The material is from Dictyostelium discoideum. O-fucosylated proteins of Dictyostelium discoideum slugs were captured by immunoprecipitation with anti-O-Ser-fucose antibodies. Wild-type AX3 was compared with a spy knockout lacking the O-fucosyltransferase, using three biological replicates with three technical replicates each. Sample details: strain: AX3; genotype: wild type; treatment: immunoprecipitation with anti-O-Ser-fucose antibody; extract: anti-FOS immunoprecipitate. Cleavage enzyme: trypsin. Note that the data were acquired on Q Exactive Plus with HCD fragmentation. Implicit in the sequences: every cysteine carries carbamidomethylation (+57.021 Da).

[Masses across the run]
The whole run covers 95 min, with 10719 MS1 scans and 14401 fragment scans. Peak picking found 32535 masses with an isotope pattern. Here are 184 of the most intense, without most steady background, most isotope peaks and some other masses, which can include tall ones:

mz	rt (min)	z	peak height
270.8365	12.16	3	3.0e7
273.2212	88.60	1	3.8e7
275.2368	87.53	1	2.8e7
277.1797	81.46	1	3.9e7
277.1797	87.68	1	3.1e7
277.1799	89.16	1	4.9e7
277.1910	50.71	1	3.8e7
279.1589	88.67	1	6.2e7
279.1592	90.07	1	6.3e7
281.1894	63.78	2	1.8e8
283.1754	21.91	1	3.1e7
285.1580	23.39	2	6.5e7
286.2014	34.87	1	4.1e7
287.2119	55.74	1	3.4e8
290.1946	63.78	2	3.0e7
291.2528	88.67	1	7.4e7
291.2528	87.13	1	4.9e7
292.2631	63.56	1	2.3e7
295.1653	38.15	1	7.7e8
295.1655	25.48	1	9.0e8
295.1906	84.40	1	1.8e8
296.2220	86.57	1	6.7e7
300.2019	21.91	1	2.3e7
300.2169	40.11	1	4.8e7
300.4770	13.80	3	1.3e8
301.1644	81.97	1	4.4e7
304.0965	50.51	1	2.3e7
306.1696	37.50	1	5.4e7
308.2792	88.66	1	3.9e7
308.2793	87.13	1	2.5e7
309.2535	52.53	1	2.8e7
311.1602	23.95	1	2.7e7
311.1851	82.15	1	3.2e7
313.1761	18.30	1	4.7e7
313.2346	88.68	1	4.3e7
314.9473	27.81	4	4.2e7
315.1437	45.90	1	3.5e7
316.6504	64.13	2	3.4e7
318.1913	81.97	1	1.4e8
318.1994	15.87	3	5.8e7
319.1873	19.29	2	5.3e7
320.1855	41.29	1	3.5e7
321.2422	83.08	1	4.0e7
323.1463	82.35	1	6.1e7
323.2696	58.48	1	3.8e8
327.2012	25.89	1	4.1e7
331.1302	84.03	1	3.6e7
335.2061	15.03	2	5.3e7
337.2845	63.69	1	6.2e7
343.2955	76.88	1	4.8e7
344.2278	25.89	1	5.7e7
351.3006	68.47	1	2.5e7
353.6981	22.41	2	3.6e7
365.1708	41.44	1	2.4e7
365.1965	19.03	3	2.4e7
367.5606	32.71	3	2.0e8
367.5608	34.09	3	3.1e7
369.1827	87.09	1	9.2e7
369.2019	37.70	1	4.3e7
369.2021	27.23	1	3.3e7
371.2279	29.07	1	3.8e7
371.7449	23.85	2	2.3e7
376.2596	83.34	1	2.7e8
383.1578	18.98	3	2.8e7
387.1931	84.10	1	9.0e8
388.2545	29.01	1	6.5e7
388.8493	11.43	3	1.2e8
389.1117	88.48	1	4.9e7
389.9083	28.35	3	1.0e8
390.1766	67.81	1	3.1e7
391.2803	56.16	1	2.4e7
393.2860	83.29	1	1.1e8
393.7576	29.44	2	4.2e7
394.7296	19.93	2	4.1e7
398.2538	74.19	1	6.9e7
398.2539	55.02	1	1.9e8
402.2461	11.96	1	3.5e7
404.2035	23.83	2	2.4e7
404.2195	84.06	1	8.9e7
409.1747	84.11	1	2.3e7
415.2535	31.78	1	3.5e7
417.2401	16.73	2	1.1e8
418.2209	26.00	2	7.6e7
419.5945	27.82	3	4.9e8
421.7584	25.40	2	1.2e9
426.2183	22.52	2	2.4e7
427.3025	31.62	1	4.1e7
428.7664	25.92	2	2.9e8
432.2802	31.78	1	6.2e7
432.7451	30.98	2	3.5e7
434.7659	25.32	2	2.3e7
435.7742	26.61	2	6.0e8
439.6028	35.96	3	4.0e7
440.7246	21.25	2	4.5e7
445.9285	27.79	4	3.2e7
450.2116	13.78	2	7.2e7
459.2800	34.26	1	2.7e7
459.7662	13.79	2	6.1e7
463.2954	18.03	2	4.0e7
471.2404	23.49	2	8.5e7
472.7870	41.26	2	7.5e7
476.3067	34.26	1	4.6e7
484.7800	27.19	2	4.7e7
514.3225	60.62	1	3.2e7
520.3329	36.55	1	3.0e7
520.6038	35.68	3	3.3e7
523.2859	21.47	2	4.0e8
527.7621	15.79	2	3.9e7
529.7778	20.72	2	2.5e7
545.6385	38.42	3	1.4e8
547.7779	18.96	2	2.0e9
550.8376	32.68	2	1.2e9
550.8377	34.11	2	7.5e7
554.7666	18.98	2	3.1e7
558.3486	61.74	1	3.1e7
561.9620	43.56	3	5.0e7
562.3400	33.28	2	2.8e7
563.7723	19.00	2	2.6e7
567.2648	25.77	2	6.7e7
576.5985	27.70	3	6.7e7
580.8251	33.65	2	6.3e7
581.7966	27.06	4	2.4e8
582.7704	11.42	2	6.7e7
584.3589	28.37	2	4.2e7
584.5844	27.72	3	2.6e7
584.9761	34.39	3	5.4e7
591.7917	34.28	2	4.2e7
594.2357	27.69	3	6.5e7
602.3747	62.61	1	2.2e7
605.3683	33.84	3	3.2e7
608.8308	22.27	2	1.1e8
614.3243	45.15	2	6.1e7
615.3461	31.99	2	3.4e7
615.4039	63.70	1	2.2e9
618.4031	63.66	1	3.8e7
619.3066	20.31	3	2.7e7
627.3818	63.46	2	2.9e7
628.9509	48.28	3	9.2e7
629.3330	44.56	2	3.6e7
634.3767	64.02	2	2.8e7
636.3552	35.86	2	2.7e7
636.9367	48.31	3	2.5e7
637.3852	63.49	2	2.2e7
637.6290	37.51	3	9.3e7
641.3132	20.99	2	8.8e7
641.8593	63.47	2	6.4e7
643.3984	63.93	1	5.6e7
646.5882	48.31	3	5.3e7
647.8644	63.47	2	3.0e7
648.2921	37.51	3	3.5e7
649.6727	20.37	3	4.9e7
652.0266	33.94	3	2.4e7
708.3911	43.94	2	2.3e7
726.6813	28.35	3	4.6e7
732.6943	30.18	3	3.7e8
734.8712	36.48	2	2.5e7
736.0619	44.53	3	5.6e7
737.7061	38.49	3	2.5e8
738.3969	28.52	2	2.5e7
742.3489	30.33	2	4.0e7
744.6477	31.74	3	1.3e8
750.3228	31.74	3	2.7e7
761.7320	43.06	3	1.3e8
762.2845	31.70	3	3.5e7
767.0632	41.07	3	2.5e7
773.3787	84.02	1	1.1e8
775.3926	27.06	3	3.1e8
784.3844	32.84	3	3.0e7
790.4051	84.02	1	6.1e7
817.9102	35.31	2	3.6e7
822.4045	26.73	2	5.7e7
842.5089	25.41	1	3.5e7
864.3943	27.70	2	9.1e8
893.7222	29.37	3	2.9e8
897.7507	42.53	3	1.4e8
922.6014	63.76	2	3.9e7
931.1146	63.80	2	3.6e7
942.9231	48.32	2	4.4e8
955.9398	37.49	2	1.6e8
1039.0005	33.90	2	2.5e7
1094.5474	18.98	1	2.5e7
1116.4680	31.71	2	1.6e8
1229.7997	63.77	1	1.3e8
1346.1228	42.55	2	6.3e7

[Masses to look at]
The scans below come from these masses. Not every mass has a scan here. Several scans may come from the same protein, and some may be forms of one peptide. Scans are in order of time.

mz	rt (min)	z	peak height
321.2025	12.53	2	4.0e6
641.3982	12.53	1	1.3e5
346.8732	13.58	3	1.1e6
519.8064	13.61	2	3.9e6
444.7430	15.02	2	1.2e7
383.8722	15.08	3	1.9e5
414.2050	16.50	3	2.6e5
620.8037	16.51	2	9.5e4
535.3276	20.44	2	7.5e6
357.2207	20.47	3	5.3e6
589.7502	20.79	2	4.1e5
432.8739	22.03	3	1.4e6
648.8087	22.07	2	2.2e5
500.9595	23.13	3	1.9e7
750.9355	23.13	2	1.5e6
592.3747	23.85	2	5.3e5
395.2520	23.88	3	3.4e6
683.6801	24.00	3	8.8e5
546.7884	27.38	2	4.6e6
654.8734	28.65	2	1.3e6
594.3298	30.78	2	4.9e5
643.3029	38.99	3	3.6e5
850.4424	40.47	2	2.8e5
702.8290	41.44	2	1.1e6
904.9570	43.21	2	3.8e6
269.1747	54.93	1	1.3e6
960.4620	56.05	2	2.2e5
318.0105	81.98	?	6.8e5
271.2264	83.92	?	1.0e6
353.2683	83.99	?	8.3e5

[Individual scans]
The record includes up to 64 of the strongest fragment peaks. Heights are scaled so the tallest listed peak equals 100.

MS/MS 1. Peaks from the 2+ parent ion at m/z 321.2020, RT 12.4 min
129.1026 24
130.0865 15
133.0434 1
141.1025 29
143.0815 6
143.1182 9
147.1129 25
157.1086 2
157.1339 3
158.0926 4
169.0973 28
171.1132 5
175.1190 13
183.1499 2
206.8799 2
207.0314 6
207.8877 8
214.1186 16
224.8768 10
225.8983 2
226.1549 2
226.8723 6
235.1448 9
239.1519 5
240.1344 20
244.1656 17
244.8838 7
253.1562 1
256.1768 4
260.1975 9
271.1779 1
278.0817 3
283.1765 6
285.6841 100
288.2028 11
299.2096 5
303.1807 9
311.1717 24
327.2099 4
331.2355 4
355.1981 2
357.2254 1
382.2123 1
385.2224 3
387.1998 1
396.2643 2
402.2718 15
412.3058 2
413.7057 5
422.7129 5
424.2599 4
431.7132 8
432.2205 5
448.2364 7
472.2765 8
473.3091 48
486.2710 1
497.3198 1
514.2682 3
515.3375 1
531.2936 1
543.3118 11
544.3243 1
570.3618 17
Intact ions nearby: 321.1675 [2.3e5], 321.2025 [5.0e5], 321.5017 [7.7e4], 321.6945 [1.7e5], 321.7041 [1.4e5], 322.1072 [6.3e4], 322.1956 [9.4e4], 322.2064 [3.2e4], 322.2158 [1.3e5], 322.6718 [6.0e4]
Marked peaks: 129.1026: y1-H2O; 130.0865: y1-NH3; 141.1025: a2; 143.0815: internal AA; 147.1129: y1; 169.0973: b2; 214.1186: internal AAA; 240.1344: b3; 260.1975: y2; 283.1765: a4; 285.6841: y6^2; 311.1717: b4; 331.2355: y3; 382.2123: b5; 402.2718: y4; 473.3091: y5; 570.3618: y6
Assignment: APAAAIK
Confidence in the match: 99%
Runners-up: none found
Source protein: Large ribosomal subunit protein uL23 (rpl23a, Q54BQ3)

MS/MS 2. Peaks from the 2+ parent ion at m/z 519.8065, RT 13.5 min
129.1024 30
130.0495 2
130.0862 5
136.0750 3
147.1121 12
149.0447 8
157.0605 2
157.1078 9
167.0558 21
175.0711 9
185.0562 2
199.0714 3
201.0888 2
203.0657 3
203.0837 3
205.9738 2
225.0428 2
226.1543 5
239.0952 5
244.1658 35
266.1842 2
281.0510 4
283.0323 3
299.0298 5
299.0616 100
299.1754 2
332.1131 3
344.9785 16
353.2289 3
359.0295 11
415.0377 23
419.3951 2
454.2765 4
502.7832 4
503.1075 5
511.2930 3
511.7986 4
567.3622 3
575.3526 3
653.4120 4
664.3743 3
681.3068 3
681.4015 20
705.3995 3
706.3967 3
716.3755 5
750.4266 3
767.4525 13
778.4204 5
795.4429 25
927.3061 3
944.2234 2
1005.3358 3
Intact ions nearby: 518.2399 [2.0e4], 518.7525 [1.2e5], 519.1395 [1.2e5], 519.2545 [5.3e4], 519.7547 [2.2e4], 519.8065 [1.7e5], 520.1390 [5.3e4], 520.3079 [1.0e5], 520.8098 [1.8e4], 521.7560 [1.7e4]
Marked peaks: 129.1024: y1-H2O; 130.0862: y1-NH3; 147.1121: y1; 226.1543: y2-H2O; 244.1658: y2; 353.2289: b3; 454.2765: b4; 511.2930: parent-NH3^2; 511.7986: parent-NH3^2 13C; 567.3622: b5; 653.4120: a6; 664.3743: b6-NH3; 681.4015: b6; 767.4525: y7-H2O; 778.4204: b7-NH3; 795.4429: b7
Assignment: RPVTLNNPK
Confidence in the match: 99%
Runners-up: none found
Source protein: Large ribosomal subunit protein uL23 (rpl23a, Q54BQ3)

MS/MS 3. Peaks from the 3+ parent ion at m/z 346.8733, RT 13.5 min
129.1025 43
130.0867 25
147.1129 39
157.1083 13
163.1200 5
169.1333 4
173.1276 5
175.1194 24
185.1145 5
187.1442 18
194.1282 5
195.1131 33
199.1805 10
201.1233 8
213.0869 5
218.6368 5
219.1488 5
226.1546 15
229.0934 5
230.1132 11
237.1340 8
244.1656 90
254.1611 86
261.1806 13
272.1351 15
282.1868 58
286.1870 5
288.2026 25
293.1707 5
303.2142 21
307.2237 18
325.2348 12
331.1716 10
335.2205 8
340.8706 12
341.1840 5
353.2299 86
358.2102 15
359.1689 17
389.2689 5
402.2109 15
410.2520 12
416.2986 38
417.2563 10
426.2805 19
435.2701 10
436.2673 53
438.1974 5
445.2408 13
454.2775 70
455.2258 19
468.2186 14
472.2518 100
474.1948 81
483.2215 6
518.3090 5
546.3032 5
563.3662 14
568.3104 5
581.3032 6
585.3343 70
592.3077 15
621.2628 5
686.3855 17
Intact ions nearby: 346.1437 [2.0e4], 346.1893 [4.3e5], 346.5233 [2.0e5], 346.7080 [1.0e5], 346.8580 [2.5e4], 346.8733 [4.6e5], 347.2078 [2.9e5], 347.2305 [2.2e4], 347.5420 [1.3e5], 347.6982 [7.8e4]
The same neutral mass as scan 2, in a different charge state and at about the same time. Recurring here: scan 2's b3, b4, y1 and y2.
Marked peaks: 129.1025: y1-H2O; 130.0867: y1-NH3; 147.1129: y1; 173.1276: internal VT-CO; 201.1233: internal VT; 218.6368: b4-H2O^2; 226.1546: y2-H2O; 229.0934: internal NN; 237.1340: b2-NH3; 244.1656: y2; 254.1611: b2; 293.1707: y5^2; 325.2348: a3; 335.2205: b3-H2O; 340.8706: parent-H2O^3; 341.1840: y3-NH3; 353.2299: b3; 358.2102: y3; 426.2805: a4; 436.2673: b4-H2O; 454.2775: b4; 455.2258: y4-NH3; 472.2518: y4; 568.3104: y5-NH3; 585.3343: y5; 686.3855: y6
Assignment: RPVTLNNPK
Confidence in the match: 99%
Runners-up: none found
Source protein: Large ribosomal subunit protein uL23 (rpl23a, Q54BQ3)
Probably co-isolated: RDSDFIRK/3 at m/z 346.19, with 272.1351: b2; 303.2142: y2; 359.1689: b3; 416.2986: y3; 474.1948: b4; 563.3662: y4; 621.2628: b5

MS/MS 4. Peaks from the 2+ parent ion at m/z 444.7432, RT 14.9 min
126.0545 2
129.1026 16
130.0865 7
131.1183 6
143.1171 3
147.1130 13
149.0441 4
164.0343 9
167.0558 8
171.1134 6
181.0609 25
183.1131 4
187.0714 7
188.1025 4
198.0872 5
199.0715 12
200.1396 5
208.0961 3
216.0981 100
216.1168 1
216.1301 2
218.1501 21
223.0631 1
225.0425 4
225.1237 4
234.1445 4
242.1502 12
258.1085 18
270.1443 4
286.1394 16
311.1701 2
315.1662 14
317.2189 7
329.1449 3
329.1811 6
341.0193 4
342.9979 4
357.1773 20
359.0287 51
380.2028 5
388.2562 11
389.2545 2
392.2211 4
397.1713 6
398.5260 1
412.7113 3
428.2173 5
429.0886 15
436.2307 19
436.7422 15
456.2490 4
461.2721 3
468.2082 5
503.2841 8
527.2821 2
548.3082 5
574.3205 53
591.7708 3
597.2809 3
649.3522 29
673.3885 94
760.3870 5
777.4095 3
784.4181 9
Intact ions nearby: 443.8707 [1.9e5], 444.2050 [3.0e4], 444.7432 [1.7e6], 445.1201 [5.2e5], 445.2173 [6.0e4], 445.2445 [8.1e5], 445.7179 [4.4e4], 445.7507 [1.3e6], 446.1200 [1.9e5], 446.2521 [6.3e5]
Marked peaks: 129.1026: y1-H2O; 130.0865: y1-NH3; 143.1171: internal VA-CO; 147.1130: y1; 171.1134: internal VA; 187.0714: internal AD; 188.1025: a2; 198.0872: b2-H2O; 199.0715: b2-NH3; 200.1396: y2-H2O; 216.0981: b2; 218.1501: y2; 242.1502: internal AVA; 258.1085: internal ADA; 286.1394: internal VAD; 315.1662: b3; 317.2189: y3; 357.1773: internal VADA; 388.2562: y4; 392.2211: y8-H2O^2; 436.2307: parent-NH3^2; 503.2841: y5; 574.3205: y6; 673.3885: y7; 784.4181: y8-NH3
Assignment: SQVADAVAK
Confidence in the match: 99%
Runners-up: none found
Source protein: Large ribosomal subunit protein uL23 (rpl23a, Q54BQ3)

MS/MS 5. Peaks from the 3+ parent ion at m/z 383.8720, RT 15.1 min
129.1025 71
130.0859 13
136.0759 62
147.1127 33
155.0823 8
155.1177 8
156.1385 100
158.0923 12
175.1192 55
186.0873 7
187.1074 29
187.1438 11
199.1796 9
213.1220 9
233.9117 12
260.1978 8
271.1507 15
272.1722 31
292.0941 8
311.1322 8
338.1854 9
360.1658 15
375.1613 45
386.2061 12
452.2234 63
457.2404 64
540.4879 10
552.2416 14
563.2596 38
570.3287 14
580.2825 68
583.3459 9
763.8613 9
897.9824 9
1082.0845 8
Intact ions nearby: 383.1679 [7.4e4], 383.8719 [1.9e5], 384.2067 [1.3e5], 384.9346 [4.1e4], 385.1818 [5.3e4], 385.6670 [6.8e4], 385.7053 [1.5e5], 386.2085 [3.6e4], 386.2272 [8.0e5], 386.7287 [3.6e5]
Marked peaks: 136.0759: imm. Y; 158.0923: y1-NH3; 175.1192: y1; 338.1854: y2; 386.2061: b3; 452.2234: y3; 457.2404: b4; 563.2596: y4-NH3; 570.3287: b5; 580.2825: y4
Assignment: KEQALQNYR
Confidence in the match: 99%
Runners-up: none found
Source protein: 26S proteasome regulatory subunit 10B (psmC6, Q54PJ1)

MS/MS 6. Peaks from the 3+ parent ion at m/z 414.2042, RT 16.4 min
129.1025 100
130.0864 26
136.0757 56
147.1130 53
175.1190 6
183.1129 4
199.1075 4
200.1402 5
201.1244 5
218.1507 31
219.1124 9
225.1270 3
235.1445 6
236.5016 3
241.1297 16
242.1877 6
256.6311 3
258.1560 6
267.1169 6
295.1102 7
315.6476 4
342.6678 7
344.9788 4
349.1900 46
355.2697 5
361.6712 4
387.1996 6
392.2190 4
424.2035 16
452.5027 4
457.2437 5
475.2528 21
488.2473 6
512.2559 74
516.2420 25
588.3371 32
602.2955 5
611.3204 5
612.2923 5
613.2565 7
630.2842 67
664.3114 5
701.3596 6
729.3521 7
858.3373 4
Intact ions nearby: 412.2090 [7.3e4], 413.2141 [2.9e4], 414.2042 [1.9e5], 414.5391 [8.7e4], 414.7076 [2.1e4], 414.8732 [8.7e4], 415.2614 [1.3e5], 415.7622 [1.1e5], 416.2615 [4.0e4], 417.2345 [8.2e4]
Marked peaks: 129.1025: y1-H2O; 130.0864: y1-NH3; 136.0757: imm. Y; 147.1130: y1; 200.1402: y2-H2O; 201.1244: y2-NH3; 218.1507: y2; 241.1297: b2-NH3; 256.6311: y4^2; 258.1560: b2; 267.1169: internal YM-CO; 295.1102: internal YM; 315.6476: b5^2; 349.1900: y3; 387.1996: b3; 488.2473: a4; 512.2559: y4; 516.2420: b4; 611.3204: y5; 613.2565: b5-NH3; 630.2842: b5; 701.3596: a6; 729.3521: b6
Assignment: TREENVYMAK
Confidence in the match: 99%
Runners-up: none found
Source protein: 14-3-3-like protein (fttB, P54632)

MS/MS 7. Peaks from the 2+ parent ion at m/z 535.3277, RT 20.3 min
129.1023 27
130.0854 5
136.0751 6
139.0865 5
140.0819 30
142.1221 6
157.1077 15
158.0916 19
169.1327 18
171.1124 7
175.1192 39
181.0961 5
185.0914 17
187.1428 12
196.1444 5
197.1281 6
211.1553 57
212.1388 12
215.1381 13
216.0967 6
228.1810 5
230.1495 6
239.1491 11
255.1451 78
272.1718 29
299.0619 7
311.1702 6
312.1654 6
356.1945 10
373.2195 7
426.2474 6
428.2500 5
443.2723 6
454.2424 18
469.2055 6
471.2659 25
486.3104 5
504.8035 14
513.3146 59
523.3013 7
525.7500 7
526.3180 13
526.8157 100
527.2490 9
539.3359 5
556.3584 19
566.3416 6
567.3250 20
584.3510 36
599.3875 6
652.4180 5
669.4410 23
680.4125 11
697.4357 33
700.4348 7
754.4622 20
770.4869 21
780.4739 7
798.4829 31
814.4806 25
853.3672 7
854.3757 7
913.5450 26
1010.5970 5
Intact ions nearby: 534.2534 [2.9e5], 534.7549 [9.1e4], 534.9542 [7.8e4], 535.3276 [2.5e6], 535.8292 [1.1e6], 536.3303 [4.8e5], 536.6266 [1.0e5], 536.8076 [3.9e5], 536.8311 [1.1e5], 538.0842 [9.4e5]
Marked peaks: 157.1077: y1-H2O; 158.0916: y1-NH3; 175.1192: y1; 187.1428: internal TL-CO; 197.1281: internal TL-H2O; 215.1381: internal TL; 216.0967: internal NT; 228.1810: a2; 239.1491: b2-NH3; 255.1451: y2-NH3; 272.1718: y2; 356.1945: y3-NH3; 373.2195: y3; 428.2500: internal VNTL; 443.2723: a4; 454.2424: b4-NH3; 471.2659: b4; 526.3180: parent-H2O^2; 526.8157: parent-NH3^2; 556.3584: a5; 566.3416: b5-H2O; 567.3250: b5-NH3; 584.3510: b5; 599.3875: y5; 669.4410: a6; 680.4125: b6-NH3; 697.4357: b6; 700.4348: y6; 770.4869: a7; 780.4739: b7-H2O; 798.4829: b7; 814.4806: y7; 913.5450: y8
Assignment: RVNTLITPR
Confidence in the match: 99%
Runners-up: none found
Source protein: Large ribosomal subunit protein uL23 (rpl23a, Q54BQ3)

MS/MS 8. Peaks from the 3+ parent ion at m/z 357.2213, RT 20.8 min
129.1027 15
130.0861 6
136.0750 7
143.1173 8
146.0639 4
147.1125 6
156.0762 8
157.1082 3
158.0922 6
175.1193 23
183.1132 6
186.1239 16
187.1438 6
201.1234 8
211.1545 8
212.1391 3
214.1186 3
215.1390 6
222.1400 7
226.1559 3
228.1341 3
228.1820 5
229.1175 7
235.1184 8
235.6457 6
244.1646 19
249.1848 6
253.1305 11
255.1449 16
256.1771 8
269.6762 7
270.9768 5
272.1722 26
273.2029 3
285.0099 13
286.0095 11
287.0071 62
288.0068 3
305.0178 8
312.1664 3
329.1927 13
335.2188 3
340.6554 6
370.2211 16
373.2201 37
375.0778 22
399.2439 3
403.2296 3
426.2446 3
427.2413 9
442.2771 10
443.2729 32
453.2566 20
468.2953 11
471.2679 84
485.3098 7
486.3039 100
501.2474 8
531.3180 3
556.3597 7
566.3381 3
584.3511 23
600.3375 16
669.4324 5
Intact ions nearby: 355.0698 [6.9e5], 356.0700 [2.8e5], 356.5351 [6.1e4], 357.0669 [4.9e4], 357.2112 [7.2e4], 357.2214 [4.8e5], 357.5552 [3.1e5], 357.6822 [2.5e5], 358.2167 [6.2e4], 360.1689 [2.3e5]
Same neutral mass as scan 7, in a different charge state and at about the same time. The peaks in common include scan 7's b4, b5, y1, y2 and y3.
Marked peaks: 157.1082: y1-H2O; 158.0922: y1-NH3; 175.1193: y1; 186.1239: internal VN-CO; 187.1438: internal TL-CO; 214.1186: internal VN; 215.1390: internal TL; 228.1820: a2; 255.1449: y2-NH3; 256.1771: b2; 272.1722: y2; 370.2211: b3; 373.2201: y3; 443.2729: a4; 453.2566: b4-H2O; 468.2953: y4-H2O; 471.2679: b4; 486.3039: y4; 556.3597: a5; 566.3381: b5-H2O; 584.3511: b5
Assignment: RVNTLITPR
Confidence in the match: 99%
Runners-up: none found
Source protein: Large ribosomal subunit protein uL23 (rpl23a, Q54BQ3)

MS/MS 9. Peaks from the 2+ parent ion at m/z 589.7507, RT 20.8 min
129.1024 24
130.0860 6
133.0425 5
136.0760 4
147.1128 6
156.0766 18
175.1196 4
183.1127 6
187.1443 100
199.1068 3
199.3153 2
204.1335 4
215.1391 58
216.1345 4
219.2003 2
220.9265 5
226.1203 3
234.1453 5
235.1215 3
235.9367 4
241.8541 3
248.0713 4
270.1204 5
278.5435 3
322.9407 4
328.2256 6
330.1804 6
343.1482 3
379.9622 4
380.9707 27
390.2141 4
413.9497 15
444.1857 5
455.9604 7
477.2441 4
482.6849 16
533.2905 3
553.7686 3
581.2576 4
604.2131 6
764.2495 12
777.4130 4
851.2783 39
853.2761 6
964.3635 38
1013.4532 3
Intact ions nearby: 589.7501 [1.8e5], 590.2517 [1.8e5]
Marked peaks: 133.0425: imm. C(cam); 156.0766: y1; 187.1443: a2; 215.1391: b2; 248.0713: internal SC; 270.1204: y2; 328.2256: b3; 444.1857: y4; 482.6849: y8^2; 604.2131: y5; 764.2495: y6; 851.2783: y7; 964.3635: y8
Assignment: TLLSCCSSNH
Confidence in the match: 99%
Runners-up: none found
Source protein: Uncharacterized protein (DDB_G0271828, Q55AK9)

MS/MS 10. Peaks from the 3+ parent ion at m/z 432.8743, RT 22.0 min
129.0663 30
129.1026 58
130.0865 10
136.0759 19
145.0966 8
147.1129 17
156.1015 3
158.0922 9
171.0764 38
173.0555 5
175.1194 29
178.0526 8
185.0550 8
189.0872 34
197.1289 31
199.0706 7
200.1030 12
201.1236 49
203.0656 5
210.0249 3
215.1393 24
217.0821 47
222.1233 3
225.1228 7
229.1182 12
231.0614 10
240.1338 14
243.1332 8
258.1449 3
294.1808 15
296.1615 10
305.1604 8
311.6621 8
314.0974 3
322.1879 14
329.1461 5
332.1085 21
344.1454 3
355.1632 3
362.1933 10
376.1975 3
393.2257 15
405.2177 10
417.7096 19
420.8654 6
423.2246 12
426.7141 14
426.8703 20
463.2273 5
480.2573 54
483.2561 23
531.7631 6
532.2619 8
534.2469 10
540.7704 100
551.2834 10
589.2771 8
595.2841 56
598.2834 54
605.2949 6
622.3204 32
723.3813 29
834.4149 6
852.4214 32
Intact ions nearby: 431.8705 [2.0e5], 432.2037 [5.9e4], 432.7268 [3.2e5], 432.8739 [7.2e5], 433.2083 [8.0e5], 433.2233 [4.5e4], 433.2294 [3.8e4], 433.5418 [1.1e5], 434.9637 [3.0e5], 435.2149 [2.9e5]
Marked peaks: 158.0922: y1-NH3; 175.1194: y1; 185.0550: internal DS-H2O; 189.0872: a2; 199.0706: b2-H2O; 201.1236: internal DI-CO; 203.0656: internal DS; 215.1393: internal IE-CO; 217.0821: b2; 225.1228: internal IE-H2O; 229.1182: internal DI; 231.0614: internal DD; 240.1338: internal EK-H2O; 243.1332: internal IE; 258.1449: internal EK; 305.1604: y2-NH3; 314.0974: b3-H2O; 322.1879: y2; 332.1085: b3; 344.1454: internal DDI; 362.1933: y6^2; 376.1975: y3-NH3; 393.2257: y3; 417.7096: y7-H2O^2; 426.7141: y7^2; 426.8703: parent-H2O^3; 463.2273: y4-NH3; 480.2573: y4; 483.2561: y8^2; 531.7631: y9-H2O^2; 532.2619: y9-NH3^2; 540.7704: y9^2; 589.2771: y10-H2O^2; 595.2841: y5; 598.2834: y10^2; 723.3813: y6; 834.4149: y7-H2O; 852.4214: y7
Assignment: TDDIEKDSAFR
Confidence in the match: 99%
Runners-up: none found
Source protein: Transportin (tnpo, Q55CQ7)

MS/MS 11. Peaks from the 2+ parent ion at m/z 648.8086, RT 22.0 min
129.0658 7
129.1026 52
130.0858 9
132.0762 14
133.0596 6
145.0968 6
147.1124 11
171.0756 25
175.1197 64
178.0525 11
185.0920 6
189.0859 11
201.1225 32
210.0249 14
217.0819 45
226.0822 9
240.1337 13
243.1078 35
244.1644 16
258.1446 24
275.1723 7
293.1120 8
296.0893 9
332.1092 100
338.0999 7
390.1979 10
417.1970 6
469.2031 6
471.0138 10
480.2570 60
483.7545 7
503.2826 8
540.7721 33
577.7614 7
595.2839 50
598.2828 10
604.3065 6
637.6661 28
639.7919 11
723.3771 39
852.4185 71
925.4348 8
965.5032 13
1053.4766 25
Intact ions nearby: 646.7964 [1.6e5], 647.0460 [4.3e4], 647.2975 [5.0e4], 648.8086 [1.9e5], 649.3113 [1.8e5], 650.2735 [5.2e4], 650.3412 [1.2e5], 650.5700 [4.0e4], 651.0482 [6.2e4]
The same neutral mass as scan 10, in a different charge state and at about the same time. Recurring here: scan 10's b3, y1, y4, y5, y6, y7, y9^2 and y10^2.
Marked peaks: 175.1197: y1; 189.0859: a2; 217.0819: b2; 240.1337: internal EK-H2O; 258.1446: internal EK; 332.1092: b3; 480.2570: y4; 540.7721: y9^2; 595.2839: y5; 598.2828: y10^2; 723.3771: y6; 852.4185: y7; 965.5032: y8
Assignment: TDDIEKDSAFR
Confidence in the match: 99%
Runners-up: none found
Source protein: Transportin (tnpo, Q55CQ7)

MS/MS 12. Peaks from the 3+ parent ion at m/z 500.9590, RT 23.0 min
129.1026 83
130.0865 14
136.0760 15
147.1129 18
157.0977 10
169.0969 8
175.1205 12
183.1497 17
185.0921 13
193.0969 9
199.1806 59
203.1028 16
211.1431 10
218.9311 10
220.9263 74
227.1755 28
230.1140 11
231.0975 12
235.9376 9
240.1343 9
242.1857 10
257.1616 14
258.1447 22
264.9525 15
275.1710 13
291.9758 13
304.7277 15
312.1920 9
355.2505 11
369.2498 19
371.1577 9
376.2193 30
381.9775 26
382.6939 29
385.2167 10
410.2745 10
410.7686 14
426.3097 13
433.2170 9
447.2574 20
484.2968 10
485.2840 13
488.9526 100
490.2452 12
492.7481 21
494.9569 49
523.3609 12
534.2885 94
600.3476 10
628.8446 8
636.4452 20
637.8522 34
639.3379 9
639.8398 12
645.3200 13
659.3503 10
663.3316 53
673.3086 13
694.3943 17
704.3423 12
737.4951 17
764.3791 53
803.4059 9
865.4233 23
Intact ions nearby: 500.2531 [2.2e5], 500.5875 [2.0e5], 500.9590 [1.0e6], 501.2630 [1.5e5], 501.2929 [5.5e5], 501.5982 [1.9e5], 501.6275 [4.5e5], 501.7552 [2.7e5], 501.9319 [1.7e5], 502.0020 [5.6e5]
Marked peaks: 129.1026: y1-H2O; 130.0865: y1-NH3; 147.1129: y1; 169.0969: internal AP; 183.1497: internal PL-CO; 185.0921: internal TT-H2O; 199.1806: a2; 203.1028: internal TT; 211.1431: internal PL; 227.1755: b2; 230.1140: internal TQ; 231.0975: internal TE; 242.1857: internal LK; 257.1616: y2-H2O; 258.1447: y2-NH3; 275.1710: y2; 312.1920: internal PLT; 369.2498: b7^2; 376.2193: y3; 382.6939: y7^2; 410.2745: internal LKAP; 410.7686: b8-H2O^2; 426.3097: b4; 433.2170: y8^2; 447.2574: y4; 484.2968: b9^2; 494.9569: parent-H2O^3; 523.3609: b5; 534.2885: y5; 628.8446: y12-H2O^2; 636.4452: b6; 637.8522: y12^2; 645.3200: y6-H2O; 663.3316: y6; 694.3943: y13^2; 737.4951: b7; 764.3791: y7; 865.4233: y8
Assignment: ILKAPLTTESATQK
Confidence in the match: 99%
Runners-up: none found
Source protein: Large ribosomal subunit protein uL23 (rpl23a, Q54BQ3)

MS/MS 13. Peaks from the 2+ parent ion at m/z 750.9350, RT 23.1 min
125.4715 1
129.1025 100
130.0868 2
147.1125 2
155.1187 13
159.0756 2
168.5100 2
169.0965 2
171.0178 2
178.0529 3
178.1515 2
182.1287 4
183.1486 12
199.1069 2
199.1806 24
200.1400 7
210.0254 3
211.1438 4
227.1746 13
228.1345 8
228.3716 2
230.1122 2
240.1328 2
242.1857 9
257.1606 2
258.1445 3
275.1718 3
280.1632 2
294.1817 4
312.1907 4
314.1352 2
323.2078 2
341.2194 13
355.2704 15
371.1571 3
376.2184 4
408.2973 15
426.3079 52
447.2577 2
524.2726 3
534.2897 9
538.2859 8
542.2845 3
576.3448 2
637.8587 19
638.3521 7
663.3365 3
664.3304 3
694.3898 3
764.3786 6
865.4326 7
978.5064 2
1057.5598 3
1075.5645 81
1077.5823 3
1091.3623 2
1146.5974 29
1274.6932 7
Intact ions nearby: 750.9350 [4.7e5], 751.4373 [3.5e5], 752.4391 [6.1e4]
Same neutral mass as scan 12, at another charge and at about the same time. The peaks in common include scan 12's y3, y4, y5, y6, y7, y8, y12^2 and y13^2.
Marked peaks: 129.1025: y1-H2O; 130.0868: y1-NH3; 147.1125: y1; 159.0756: internal SA; 169.0965: internal AP; 183.1486: internal PL-CO; 199.1806: a2; 200.1400: internal KA; 211.1438: internal PL; 227.1746: b2; 230.1122: internal TQ; 242.1857: internal LK; 257.1606: y2-H2O; 258.1445: y2-NH3; 275.1718: y2; 294.1817: internal PLT-H2O; 312.1907: internal PLT; 355.2704: b3; 376.2184: y3; 408.2973: b4-H2O; 426.3079: b4; 447.2577: y4; 534.2897: y5; 538.2859: y10^2; 542.2845: internal PLTTE; 637.8587: y12^2; 663.3365: y6; 694.3898: y13^2; 764.3786: y7; 865.4326: y8; 978.5064: y9; 1057.5598: y10-H2O; 1075.5645: y10; 1146.5974: y11; 1274.6932: y12
Assignment: ILKAPLTTESATQK
Confidence in the match: 99%
Runners-up: none found
Source protein: Large ribosomal subunit protein uL23 (rpl23a, Q54BQ3)

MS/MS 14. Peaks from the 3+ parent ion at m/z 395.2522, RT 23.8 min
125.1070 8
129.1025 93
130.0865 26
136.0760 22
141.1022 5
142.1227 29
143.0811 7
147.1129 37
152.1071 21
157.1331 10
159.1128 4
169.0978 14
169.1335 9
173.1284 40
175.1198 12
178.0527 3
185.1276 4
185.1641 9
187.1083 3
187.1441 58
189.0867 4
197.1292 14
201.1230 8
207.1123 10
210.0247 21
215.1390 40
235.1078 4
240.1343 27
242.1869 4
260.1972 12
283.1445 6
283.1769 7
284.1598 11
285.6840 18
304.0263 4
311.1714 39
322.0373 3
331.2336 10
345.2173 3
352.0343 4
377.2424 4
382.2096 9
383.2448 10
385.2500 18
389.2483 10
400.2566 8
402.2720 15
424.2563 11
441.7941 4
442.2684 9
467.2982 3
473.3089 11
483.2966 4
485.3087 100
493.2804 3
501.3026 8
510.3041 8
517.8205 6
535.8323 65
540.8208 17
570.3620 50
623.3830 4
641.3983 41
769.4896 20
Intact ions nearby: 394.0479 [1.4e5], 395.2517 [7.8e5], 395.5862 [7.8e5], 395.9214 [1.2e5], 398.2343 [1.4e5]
Relative to scan 1, this peptide measures about 542.35 Da heavier. The peaks in common include scan 1's y1, y2, y3, y4, y5, y6 and y6^2.
Marked peaks: 129.1025: y1-H2O; 130.0865: y1-NH3; 141.1022: internal AP-CO; 143.0811: internal AA; 147.1129: y1; 157.1331: internal AI-CO; 169.0978: internal AP; 173.1284: internal SI-CO; 185.1276: internal AI; 187.1441: a2; 189.0867: internal TS; 197.1292: b2-H2O; 201.1230: internal SI; 215.1390: b2; 240.1343: internal APA; 242.1869: y2-H2O; 260.1972: y2; 284.1598: b3-H2O; 285.6840: y6^2; 311.1714: internal APAA; 331.2336: y3; 385.2500: y8^2; 389.2483: parent-H2O^3; 400.2566: internal SIKA; 402.2720: y4; 424.2563: internal PAAAI; 441.7941: y9^2; 473.3089: y5; 485.3087: y10^2; 535.8323: y11^2; 570.3620: y6; 641.3983: y7; 769.4896: y8
Assignment: LTSIKAPAAAIK
Confidence in the match: 99%
Runners-up: none found
Source protein: Large ribosomal subunit protein uL23 (rpl23a, Q54BQ3)

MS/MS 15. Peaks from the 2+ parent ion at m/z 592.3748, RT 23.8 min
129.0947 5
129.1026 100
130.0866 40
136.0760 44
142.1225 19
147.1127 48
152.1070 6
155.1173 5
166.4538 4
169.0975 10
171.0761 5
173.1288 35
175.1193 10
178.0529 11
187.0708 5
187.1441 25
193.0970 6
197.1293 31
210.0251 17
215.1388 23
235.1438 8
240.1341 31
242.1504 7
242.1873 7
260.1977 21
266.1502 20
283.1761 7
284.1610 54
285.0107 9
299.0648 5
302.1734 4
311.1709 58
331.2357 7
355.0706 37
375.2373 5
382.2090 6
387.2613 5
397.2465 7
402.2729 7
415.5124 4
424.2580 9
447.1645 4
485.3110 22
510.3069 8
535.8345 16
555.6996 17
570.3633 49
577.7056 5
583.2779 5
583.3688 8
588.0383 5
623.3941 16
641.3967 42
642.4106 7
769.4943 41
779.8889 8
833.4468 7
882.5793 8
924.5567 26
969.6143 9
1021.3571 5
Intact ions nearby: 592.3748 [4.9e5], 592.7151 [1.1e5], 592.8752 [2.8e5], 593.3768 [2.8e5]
Same neutral mass as scan 14, at another charge and at about the same time. Shared peaks include scan 14's y2, y3, y4, y6, y7, y8, y10^2 and y11^2.
Marked peaks: 129.1026: y1-H2O; 130.0866: y1-NH3; 147.1127: y1; 169.0975: internal AP; 187.1441: a2; 197.1293: b2-H2O; 215.1388: b2; 240.1341: internal APA; 242.1873: y2-H2O; 260.1977: y2; 284.1610: b3-H2O; 302.1734: b3; 311.1709: internal APAA; 331.2357: y3; 397.2465: b4-H2O; 402.2729: y4; 424.2580: internal PAAAI; 485.3110: y10^2; 535.8345: y11^2; 570.3633: y6; 583.3688: parent-H2O^2; 641.3967: y7; 769.4943: y8; 882.5793: y9; 924.5567: b10; 969.6143: y10
Assignment: LTSIKAPAAAIK
Confidence in the match: 99%
Runners-up: none found
Source protein: Large ribosomal subunit protein uL23 (rpl23a, Q54BQ3)

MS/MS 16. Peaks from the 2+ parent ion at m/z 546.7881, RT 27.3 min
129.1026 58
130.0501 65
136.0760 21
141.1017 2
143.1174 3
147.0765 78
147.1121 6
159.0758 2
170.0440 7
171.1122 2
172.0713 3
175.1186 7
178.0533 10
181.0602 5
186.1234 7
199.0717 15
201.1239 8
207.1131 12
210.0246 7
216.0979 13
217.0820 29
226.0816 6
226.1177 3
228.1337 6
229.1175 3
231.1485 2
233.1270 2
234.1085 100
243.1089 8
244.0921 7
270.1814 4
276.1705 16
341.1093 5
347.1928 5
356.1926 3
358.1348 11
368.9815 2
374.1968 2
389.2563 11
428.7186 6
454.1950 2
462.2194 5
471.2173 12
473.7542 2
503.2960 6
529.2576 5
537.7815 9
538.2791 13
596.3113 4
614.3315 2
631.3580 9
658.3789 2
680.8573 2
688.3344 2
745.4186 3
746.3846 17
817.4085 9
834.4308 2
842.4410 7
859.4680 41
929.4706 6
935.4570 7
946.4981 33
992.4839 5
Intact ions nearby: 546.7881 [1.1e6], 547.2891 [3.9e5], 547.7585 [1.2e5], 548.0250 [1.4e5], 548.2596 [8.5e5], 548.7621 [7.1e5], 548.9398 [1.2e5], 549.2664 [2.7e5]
Marked peaks: 130.0501: y1-NH3; 147.0765: y1; 201.1239: internal IS; 216.0979: y2-H2O; 217.0820: y2-NH3; 228.1337: internal LN; 229.1175: internal DI; 234.1085: y2; 243.1089: internal NQ; 244.0921: internal QD; 276.1705: b2; 347.1928: y3; 356.1926: internal LNQ; 358.1348: internal NQD; 389.2563: b3; 462.2194: y4; 471.2173: internal LNQD; 473.7542: b8^2; 503.2960: b4; 537.7815: parent-H2O^2; 538.2791: parent-NH3^2; 614.3315: b5-NH3; 631.3580: b5; 746.3846: b6; 817.4085: y7; 842.4410: b7-NH3; 859.4680: b7; 929.4706: b8-NH3; 946.4981: b8
Assignment: FKLNQDISQ
Confidence in the match: 98%
Runners-up: none found
Source protein: Transportin (tnpo, Q55CQ7)

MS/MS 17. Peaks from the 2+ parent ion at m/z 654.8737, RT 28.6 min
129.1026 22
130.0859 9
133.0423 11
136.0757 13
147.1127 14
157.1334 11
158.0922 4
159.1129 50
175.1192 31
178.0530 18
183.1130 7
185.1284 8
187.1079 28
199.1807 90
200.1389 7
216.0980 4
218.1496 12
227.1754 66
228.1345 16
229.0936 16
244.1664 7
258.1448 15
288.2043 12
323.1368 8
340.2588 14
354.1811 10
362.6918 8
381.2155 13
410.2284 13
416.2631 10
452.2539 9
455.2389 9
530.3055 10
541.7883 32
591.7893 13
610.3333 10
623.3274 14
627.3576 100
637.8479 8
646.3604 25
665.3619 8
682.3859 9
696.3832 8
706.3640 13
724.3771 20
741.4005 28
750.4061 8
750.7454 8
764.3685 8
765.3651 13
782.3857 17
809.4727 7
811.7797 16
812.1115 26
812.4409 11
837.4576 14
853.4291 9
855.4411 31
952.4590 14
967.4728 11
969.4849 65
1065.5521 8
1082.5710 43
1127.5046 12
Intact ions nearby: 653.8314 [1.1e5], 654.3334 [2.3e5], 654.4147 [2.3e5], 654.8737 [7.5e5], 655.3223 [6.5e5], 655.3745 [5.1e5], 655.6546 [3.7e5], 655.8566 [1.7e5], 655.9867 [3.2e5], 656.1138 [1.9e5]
Marked peaks: 157.1334: internal AL-CO; 158.0922: y1-NH3; 175.1192: y1; 185.1284: internal AL; 199.1807: a2; 200.1389: internal IN-CO; 227.1754: b2; 228.1345: internal IN; 229.0936: internal NN; 288.2043: y2; 340.2588: b3; 362.6918: y7-NH3^2; 416.2631: y4; 530.3055: y5; 541.7883: y10^2; 610.3333: y6-NH3; 627.3576: y6; 646.3604: parent-NH3^2; 665.3619: b6-NH3; 682.3859: b6; 724.3771: y7-NH3; 741.4005: y7; 855.4411: y8; 952.4590: y9-NH3; 969.4849: y9; 1065.5521: y10-NH3; 1082.5710: y10
Assignment: LIINNNPNGALR
Confidence in the match: 99%
Runners-up: none found
Source protein: Transportin (tnpo, Q55CQ7)

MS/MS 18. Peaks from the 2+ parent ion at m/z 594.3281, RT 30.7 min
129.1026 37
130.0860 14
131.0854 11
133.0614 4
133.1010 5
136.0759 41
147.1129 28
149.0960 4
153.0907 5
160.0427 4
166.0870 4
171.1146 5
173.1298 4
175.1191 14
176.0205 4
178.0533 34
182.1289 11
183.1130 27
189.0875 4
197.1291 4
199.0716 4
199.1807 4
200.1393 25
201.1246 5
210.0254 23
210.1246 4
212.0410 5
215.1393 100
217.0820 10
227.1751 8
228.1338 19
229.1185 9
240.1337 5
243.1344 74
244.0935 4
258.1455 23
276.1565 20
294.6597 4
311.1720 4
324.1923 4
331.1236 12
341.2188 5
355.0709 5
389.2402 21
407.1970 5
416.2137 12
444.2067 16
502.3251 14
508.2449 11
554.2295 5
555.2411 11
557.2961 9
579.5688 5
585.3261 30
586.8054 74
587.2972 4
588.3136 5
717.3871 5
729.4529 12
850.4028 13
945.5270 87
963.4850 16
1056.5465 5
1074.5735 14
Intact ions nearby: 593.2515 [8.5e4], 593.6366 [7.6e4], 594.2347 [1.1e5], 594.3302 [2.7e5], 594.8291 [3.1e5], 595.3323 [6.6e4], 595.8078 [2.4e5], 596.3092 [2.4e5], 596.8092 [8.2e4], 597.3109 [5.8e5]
Marked peaks: 129.1026: y1-H2O; 130.0860: y1-NH3; 147.1129: y1; 189.0875: internal ES-CO; 199.0716: internal ES-H2O; 199.1807: internal IL-CO; 200.1393: internal NI-CO; 215.1393: a2; 217.0820: internal ES; 227.1751: internal IL; 228.1338: internal NI; 243.1344: b2; 244.0935: internal EN; 258.1455: y2-H2O; 276.1565: y2; 331.1236: internal SEN; 341.2188: internal NIL; 389.2402: y3; 444.2067: internal SENI; 502.3251: y4; 555.2411: b5-H2O; 585.3261: parent-H2O^2; 729.4529: y6; 945.5270: y8; 1074.5735: y9
Assignment: LESENILIEK
Confidence in the match: 99%
Runners-up: none found
Source protein: Cortexillin-2 (ctxB, Q550R2)

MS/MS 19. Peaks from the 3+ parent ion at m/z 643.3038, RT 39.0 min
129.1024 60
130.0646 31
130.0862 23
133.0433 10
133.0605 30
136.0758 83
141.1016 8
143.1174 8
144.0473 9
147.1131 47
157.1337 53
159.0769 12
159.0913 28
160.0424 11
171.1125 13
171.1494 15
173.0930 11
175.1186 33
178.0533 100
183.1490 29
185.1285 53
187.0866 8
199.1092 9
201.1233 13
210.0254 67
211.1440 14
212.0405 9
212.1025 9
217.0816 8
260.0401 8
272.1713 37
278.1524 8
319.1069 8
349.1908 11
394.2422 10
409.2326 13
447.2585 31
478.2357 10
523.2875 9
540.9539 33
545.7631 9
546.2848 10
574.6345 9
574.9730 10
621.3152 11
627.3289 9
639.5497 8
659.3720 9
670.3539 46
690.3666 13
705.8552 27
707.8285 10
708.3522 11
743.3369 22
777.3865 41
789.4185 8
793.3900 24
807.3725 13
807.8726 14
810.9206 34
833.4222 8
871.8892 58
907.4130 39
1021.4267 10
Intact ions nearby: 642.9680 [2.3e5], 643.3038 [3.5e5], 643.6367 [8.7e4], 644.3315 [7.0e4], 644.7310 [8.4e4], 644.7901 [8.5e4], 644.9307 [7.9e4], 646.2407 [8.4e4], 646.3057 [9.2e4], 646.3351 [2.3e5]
Marked peaks: 129.1024: y1-H2O; 130.0862: y1-NH3; 136.0758: imm. Y; 147.1131: y1; 157.1337: a2; 185.1285: b2; 278.1524: y2; 349.1908: y3; 478.2357: y4; 545.7631: b9^2; 707.8285: y11^2; 708.3522: y6; 743.3369: y12^2; 807.3725: y13^2; 807.8726: y13^2 13C; 871.8892: y14^2; 907.4130: y15^2
Assignment: LAEQAERYEEMVEAMK at M+1
Confidence in the match: 99%
Runners-up: none found
Source protein: 14-3-3-like protein (fttB, P54632)

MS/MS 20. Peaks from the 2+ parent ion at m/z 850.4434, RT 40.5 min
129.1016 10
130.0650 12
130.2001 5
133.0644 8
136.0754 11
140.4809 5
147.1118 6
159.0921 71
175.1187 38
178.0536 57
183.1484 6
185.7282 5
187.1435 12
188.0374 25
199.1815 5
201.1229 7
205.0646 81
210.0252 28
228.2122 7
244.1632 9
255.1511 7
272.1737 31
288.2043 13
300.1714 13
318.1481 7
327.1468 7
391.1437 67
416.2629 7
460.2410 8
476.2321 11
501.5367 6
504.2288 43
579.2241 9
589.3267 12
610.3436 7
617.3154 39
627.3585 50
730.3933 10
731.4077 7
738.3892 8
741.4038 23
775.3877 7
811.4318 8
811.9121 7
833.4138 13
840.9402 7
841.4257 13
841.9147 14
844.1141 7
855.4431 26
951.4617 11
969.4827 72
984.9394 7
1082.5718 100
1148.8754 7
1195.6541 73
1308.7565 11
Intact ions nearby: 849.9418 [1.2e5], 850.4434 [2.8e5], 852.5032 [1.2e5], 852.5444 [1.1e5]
Marked peaks: 159.0921: imm. W; 175.1187: y1; 205.0646: b2; 272.1737: internal WL-CO; 288.2043: y2; 300.1714: internal WL; 327.1468: b3-CH4SO; 391.1437: b3; 416.2629: y4; 476.2321: a4; 504.2288: b4; 617.3154: b5; 627.3585: y6; 730.3933: b6; 741.4038: y7; 840.9402: parent-H2O^2; 841.4257: parent-NH3^2; 855.4431: y8; 969.4827: y9; 1082.5718: y10; 1195.6541: y11; 1308.7565: y12
Assignment: GM(+15.99)WLIINNNPNGALR at M+1
Confidence in the match: 99%
Runners-up: none found
Source protein: Transportin (tnpo, Q55CQ7)

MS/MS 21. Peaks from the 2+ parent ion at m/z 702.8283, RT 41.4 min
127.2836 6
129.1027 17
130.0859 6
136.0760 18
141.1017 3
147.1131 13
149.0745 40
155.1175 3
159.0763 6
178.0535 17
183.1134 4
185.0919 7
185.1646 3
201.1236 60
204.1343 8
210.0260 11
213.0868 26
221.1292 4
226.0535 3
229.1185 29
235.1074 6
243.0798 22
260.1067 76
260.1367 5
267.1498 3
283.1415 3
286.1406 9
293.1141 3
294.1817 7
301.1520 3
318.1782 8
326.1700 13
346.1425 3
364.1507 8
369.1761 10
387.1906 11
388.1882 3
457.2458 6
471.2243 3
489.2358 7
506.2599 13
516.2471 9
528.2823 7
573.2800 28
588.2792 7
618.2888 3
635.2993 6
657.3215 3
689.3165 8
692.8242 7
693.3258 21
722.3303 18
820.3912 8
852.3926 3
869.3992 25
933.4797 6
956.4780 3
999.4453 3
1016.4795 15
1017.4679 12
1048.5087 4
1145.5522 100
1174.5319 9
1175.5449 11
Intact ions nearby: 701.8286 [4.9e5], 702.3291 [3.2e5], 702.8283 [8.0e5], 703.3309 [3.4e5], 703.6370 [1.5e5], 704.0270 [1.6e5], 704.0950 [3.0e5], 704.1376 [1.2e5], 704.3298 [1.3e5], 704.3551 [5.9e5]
Marked peaks: 129.1027: y1-H2O; 130.0859: y1-NH3; 136.0760: imm. Y; 147.1131: y1; 243.0798: b2-NH3; 260.1067: b2; 294.1817: y2; 326.1700: internal PDL; 346.1425: internal YEA-H2O; 364.1507: internal YEA; 457.2458: y3; 489.2358: internal PDLY; 528.2823: y4; 573.2800: y9^2; 657.3215: y5; 689.3165: internal PDLYEA; 820.3912: y6; 933.4797: y7; 1048.5087: y8; 1145.5522: y9
Assignment: MQPDLYEAYFK
Confidence in the match: 99%
Runners-up: none found
Source protein: Transportin (tnpo, Q55CQ7)
Probably co-isolated: DLGTFFSESTNGK/2 at m/z 701.83, with 204.1343: y2; 229.1185: b2; 286.1406: b3; 318.1782: y3; 387.1906: b4; 506.2599: y5; 635.2993: y6; 722.3303: y7; 869.3992: y8; 1174.5319: y11

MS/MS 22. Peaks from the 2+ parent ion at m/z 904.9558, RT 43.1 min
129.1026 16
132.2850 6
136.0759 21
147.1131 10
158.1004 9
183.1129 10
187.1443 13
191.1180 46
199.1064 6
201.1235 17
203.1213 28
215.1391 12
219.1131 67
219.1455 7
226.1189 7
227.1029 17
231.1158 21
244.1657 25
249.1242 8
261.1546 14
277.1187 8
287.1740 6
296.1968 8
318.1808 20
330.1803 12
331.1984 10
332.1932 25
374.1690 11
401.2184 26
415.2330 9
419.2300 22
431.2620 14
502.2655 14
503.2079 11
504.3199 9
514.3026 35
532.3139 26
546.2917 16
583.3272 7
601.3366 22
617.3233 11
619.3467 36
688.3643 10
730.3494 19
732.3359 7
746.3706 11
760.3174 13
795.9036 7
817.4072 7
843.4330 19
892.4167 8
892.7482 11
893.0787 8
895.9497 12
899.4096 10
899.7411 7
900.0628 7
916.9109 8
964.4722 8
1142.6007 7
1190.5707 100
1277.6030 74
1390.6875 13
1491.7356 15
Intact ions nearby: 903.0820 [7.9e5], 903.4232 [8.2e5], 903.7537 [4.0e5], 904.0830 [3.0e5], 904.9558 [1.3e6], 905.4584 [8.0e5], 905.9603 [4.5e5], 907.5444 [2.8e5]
Marked peaks: 129.1026: y1-H2O; 147.1131: y1; 183.1129: internal VT-H2O; 187.1443: internal TL-CO; 191.1180: a2; 199.1064: internal PE-CO; 201.1235: internal VT; 215.1391: internal TL; 219.1131: b2; 227.1029: internal PE; 249.1242: internal EF-CO; 261.1546: y2; 277.1187: internal EF; 318.1808: b3; 332.1932: y3; 374.1690: internal PEF; 401.2184: b4-H2O; 419.2300: b4; 431.2620: y4; 504.3199: a5; 514.3026: b5-H2O; 532.3139: b5; 546.2917: y5; 601.3366: b6-H2O; 617.3233: y6; 619.3467: b6; 688.3643: y7; 746.3706: y14^2; 795.9036: y15^2; 817.4072: y8; 895.9497: parent-H2O^2; 964.4722: y9; 1190.5707: y11; 1277.6030: y12; 1390.6875: y13; 1491.7356: y14
Assignment: AFVTLSPEFEAADVANK
Confidence in the match: 99%
Runners-up: none found
Source protein: Large ribosomal subunit protein uL23 (rpl23a, Q54BQ3)

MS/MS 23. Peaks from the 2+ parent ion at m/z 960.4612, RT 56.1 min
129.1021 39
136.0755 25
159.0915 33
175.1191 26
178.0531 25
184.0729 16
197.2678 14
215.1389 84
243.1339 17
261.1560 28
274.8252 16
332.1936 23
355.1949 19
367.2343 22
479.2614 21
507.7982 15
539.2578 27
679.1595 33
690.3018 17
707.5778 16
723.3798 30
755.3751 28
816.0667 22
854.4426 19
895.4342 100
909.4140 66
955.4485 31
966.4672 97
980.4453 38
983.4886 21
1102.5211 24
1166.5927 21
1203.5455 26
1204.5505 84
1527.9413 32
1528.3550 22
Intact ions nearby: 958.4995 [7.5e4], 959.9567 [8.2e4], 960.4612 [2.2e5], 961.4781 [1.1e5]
Marked peaks: 129.1021: y1-H2O; 215.1389: a2; 243.1339: b2; 261.1560: y2; 332.1936: y3; 479.2614: y4; 1203.5455: y10; 1204.5505: y10 13C
Assignment: IEGSNTITFMVDMFANK at M+2
Confidence in the match: 90%
Runners-up: none found
Source protein: Large ribosomal subunit protein uL23 (rpl23a, Q54BQ3)

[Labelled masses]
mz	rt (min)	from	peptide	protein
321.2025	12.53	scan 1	APAAAIK	rpl23a
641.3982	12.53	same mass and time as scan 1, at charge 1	APAAAIK	rpl23a
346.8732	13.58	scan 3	RPVTLNNPK	rpl23a
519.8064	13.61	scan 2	RPVTLNNPK	rpl23a
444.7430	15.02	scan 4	SQVADAVAK	rpl23a
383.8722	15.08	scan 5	KEQALQNYR	psmC6
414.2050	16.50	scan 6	TREENVYMAK	fttB
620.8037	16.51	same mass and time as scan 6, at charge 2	TREENVYMAK	fttB
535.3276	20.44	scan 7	RVNTLITPR	rpl23a
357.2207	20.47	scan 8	RVNTLITPR	rpl23a
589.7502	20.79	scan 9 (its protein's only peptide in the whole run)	TLLSCCSSNH	Uncharacterized protein (Q55AK9) (rests on one peptide)
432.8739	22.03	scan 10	TDDIEKDSAFR	tnpo
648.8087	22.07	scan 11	TDDIEKDSAFR	tnpo
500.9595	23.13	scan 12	ILKAPLTTESATQK	rpl23a
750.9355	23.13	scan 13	ILKAPLTTESATQK	rpl23a
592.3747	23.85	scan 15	LTSIKAPAAAIK	rpl23a
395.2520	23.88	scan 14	LTSIKAPAAAIK	rpl23a
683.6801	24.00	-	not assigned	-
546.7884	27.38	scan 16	FKLNQDISQ	tnpo
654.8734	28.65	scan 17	LIINNNPNGALR	tnpo
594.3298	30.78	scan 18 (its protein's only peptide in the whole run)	LESENILIEK	ctxB (rests on one peptide)
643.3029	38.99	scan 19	LAEQAERYEEMVEAMK at M+1	fttB
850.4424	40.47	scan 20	GM(+15.99)WLIINNNPNGALR at M+1	tnpo
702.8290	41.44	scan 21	MQPDLYEAYFK	tnpo
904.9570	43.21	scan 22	AFVTLSPEFEAADVANK	rpl23a
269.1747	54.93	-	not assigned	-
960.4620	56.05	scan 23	IEGSNTITFMVDMFANK at M+2	rpl23a
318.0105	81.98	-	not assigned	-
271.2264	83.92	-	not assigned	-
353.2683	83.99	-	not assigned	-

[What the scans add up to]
- Scans 1, 2, 3, 4, 7, 8, 12, 13, 14, 15, 22 and 23: 8 peptides of Large ribosomal subunit protein uL23 (rpl23a, Q54BQ3). These scans cover residues 22-33, 61-69, 89-128, 136-144 and 149-165 of its 169 residues.
- Scans 6 and 19: 2 peptides of 14-3-3-like protein (fttB, P54632). These scans cover residues 2-27 of its 252 residues.
- Scans 10, 11, 16, 17, 20 and 21: 5 peptides of Transportin (tnpo, Q55CQ7). These scans cover residues 841-866, 881-891 and 923-931 of its 931 residues.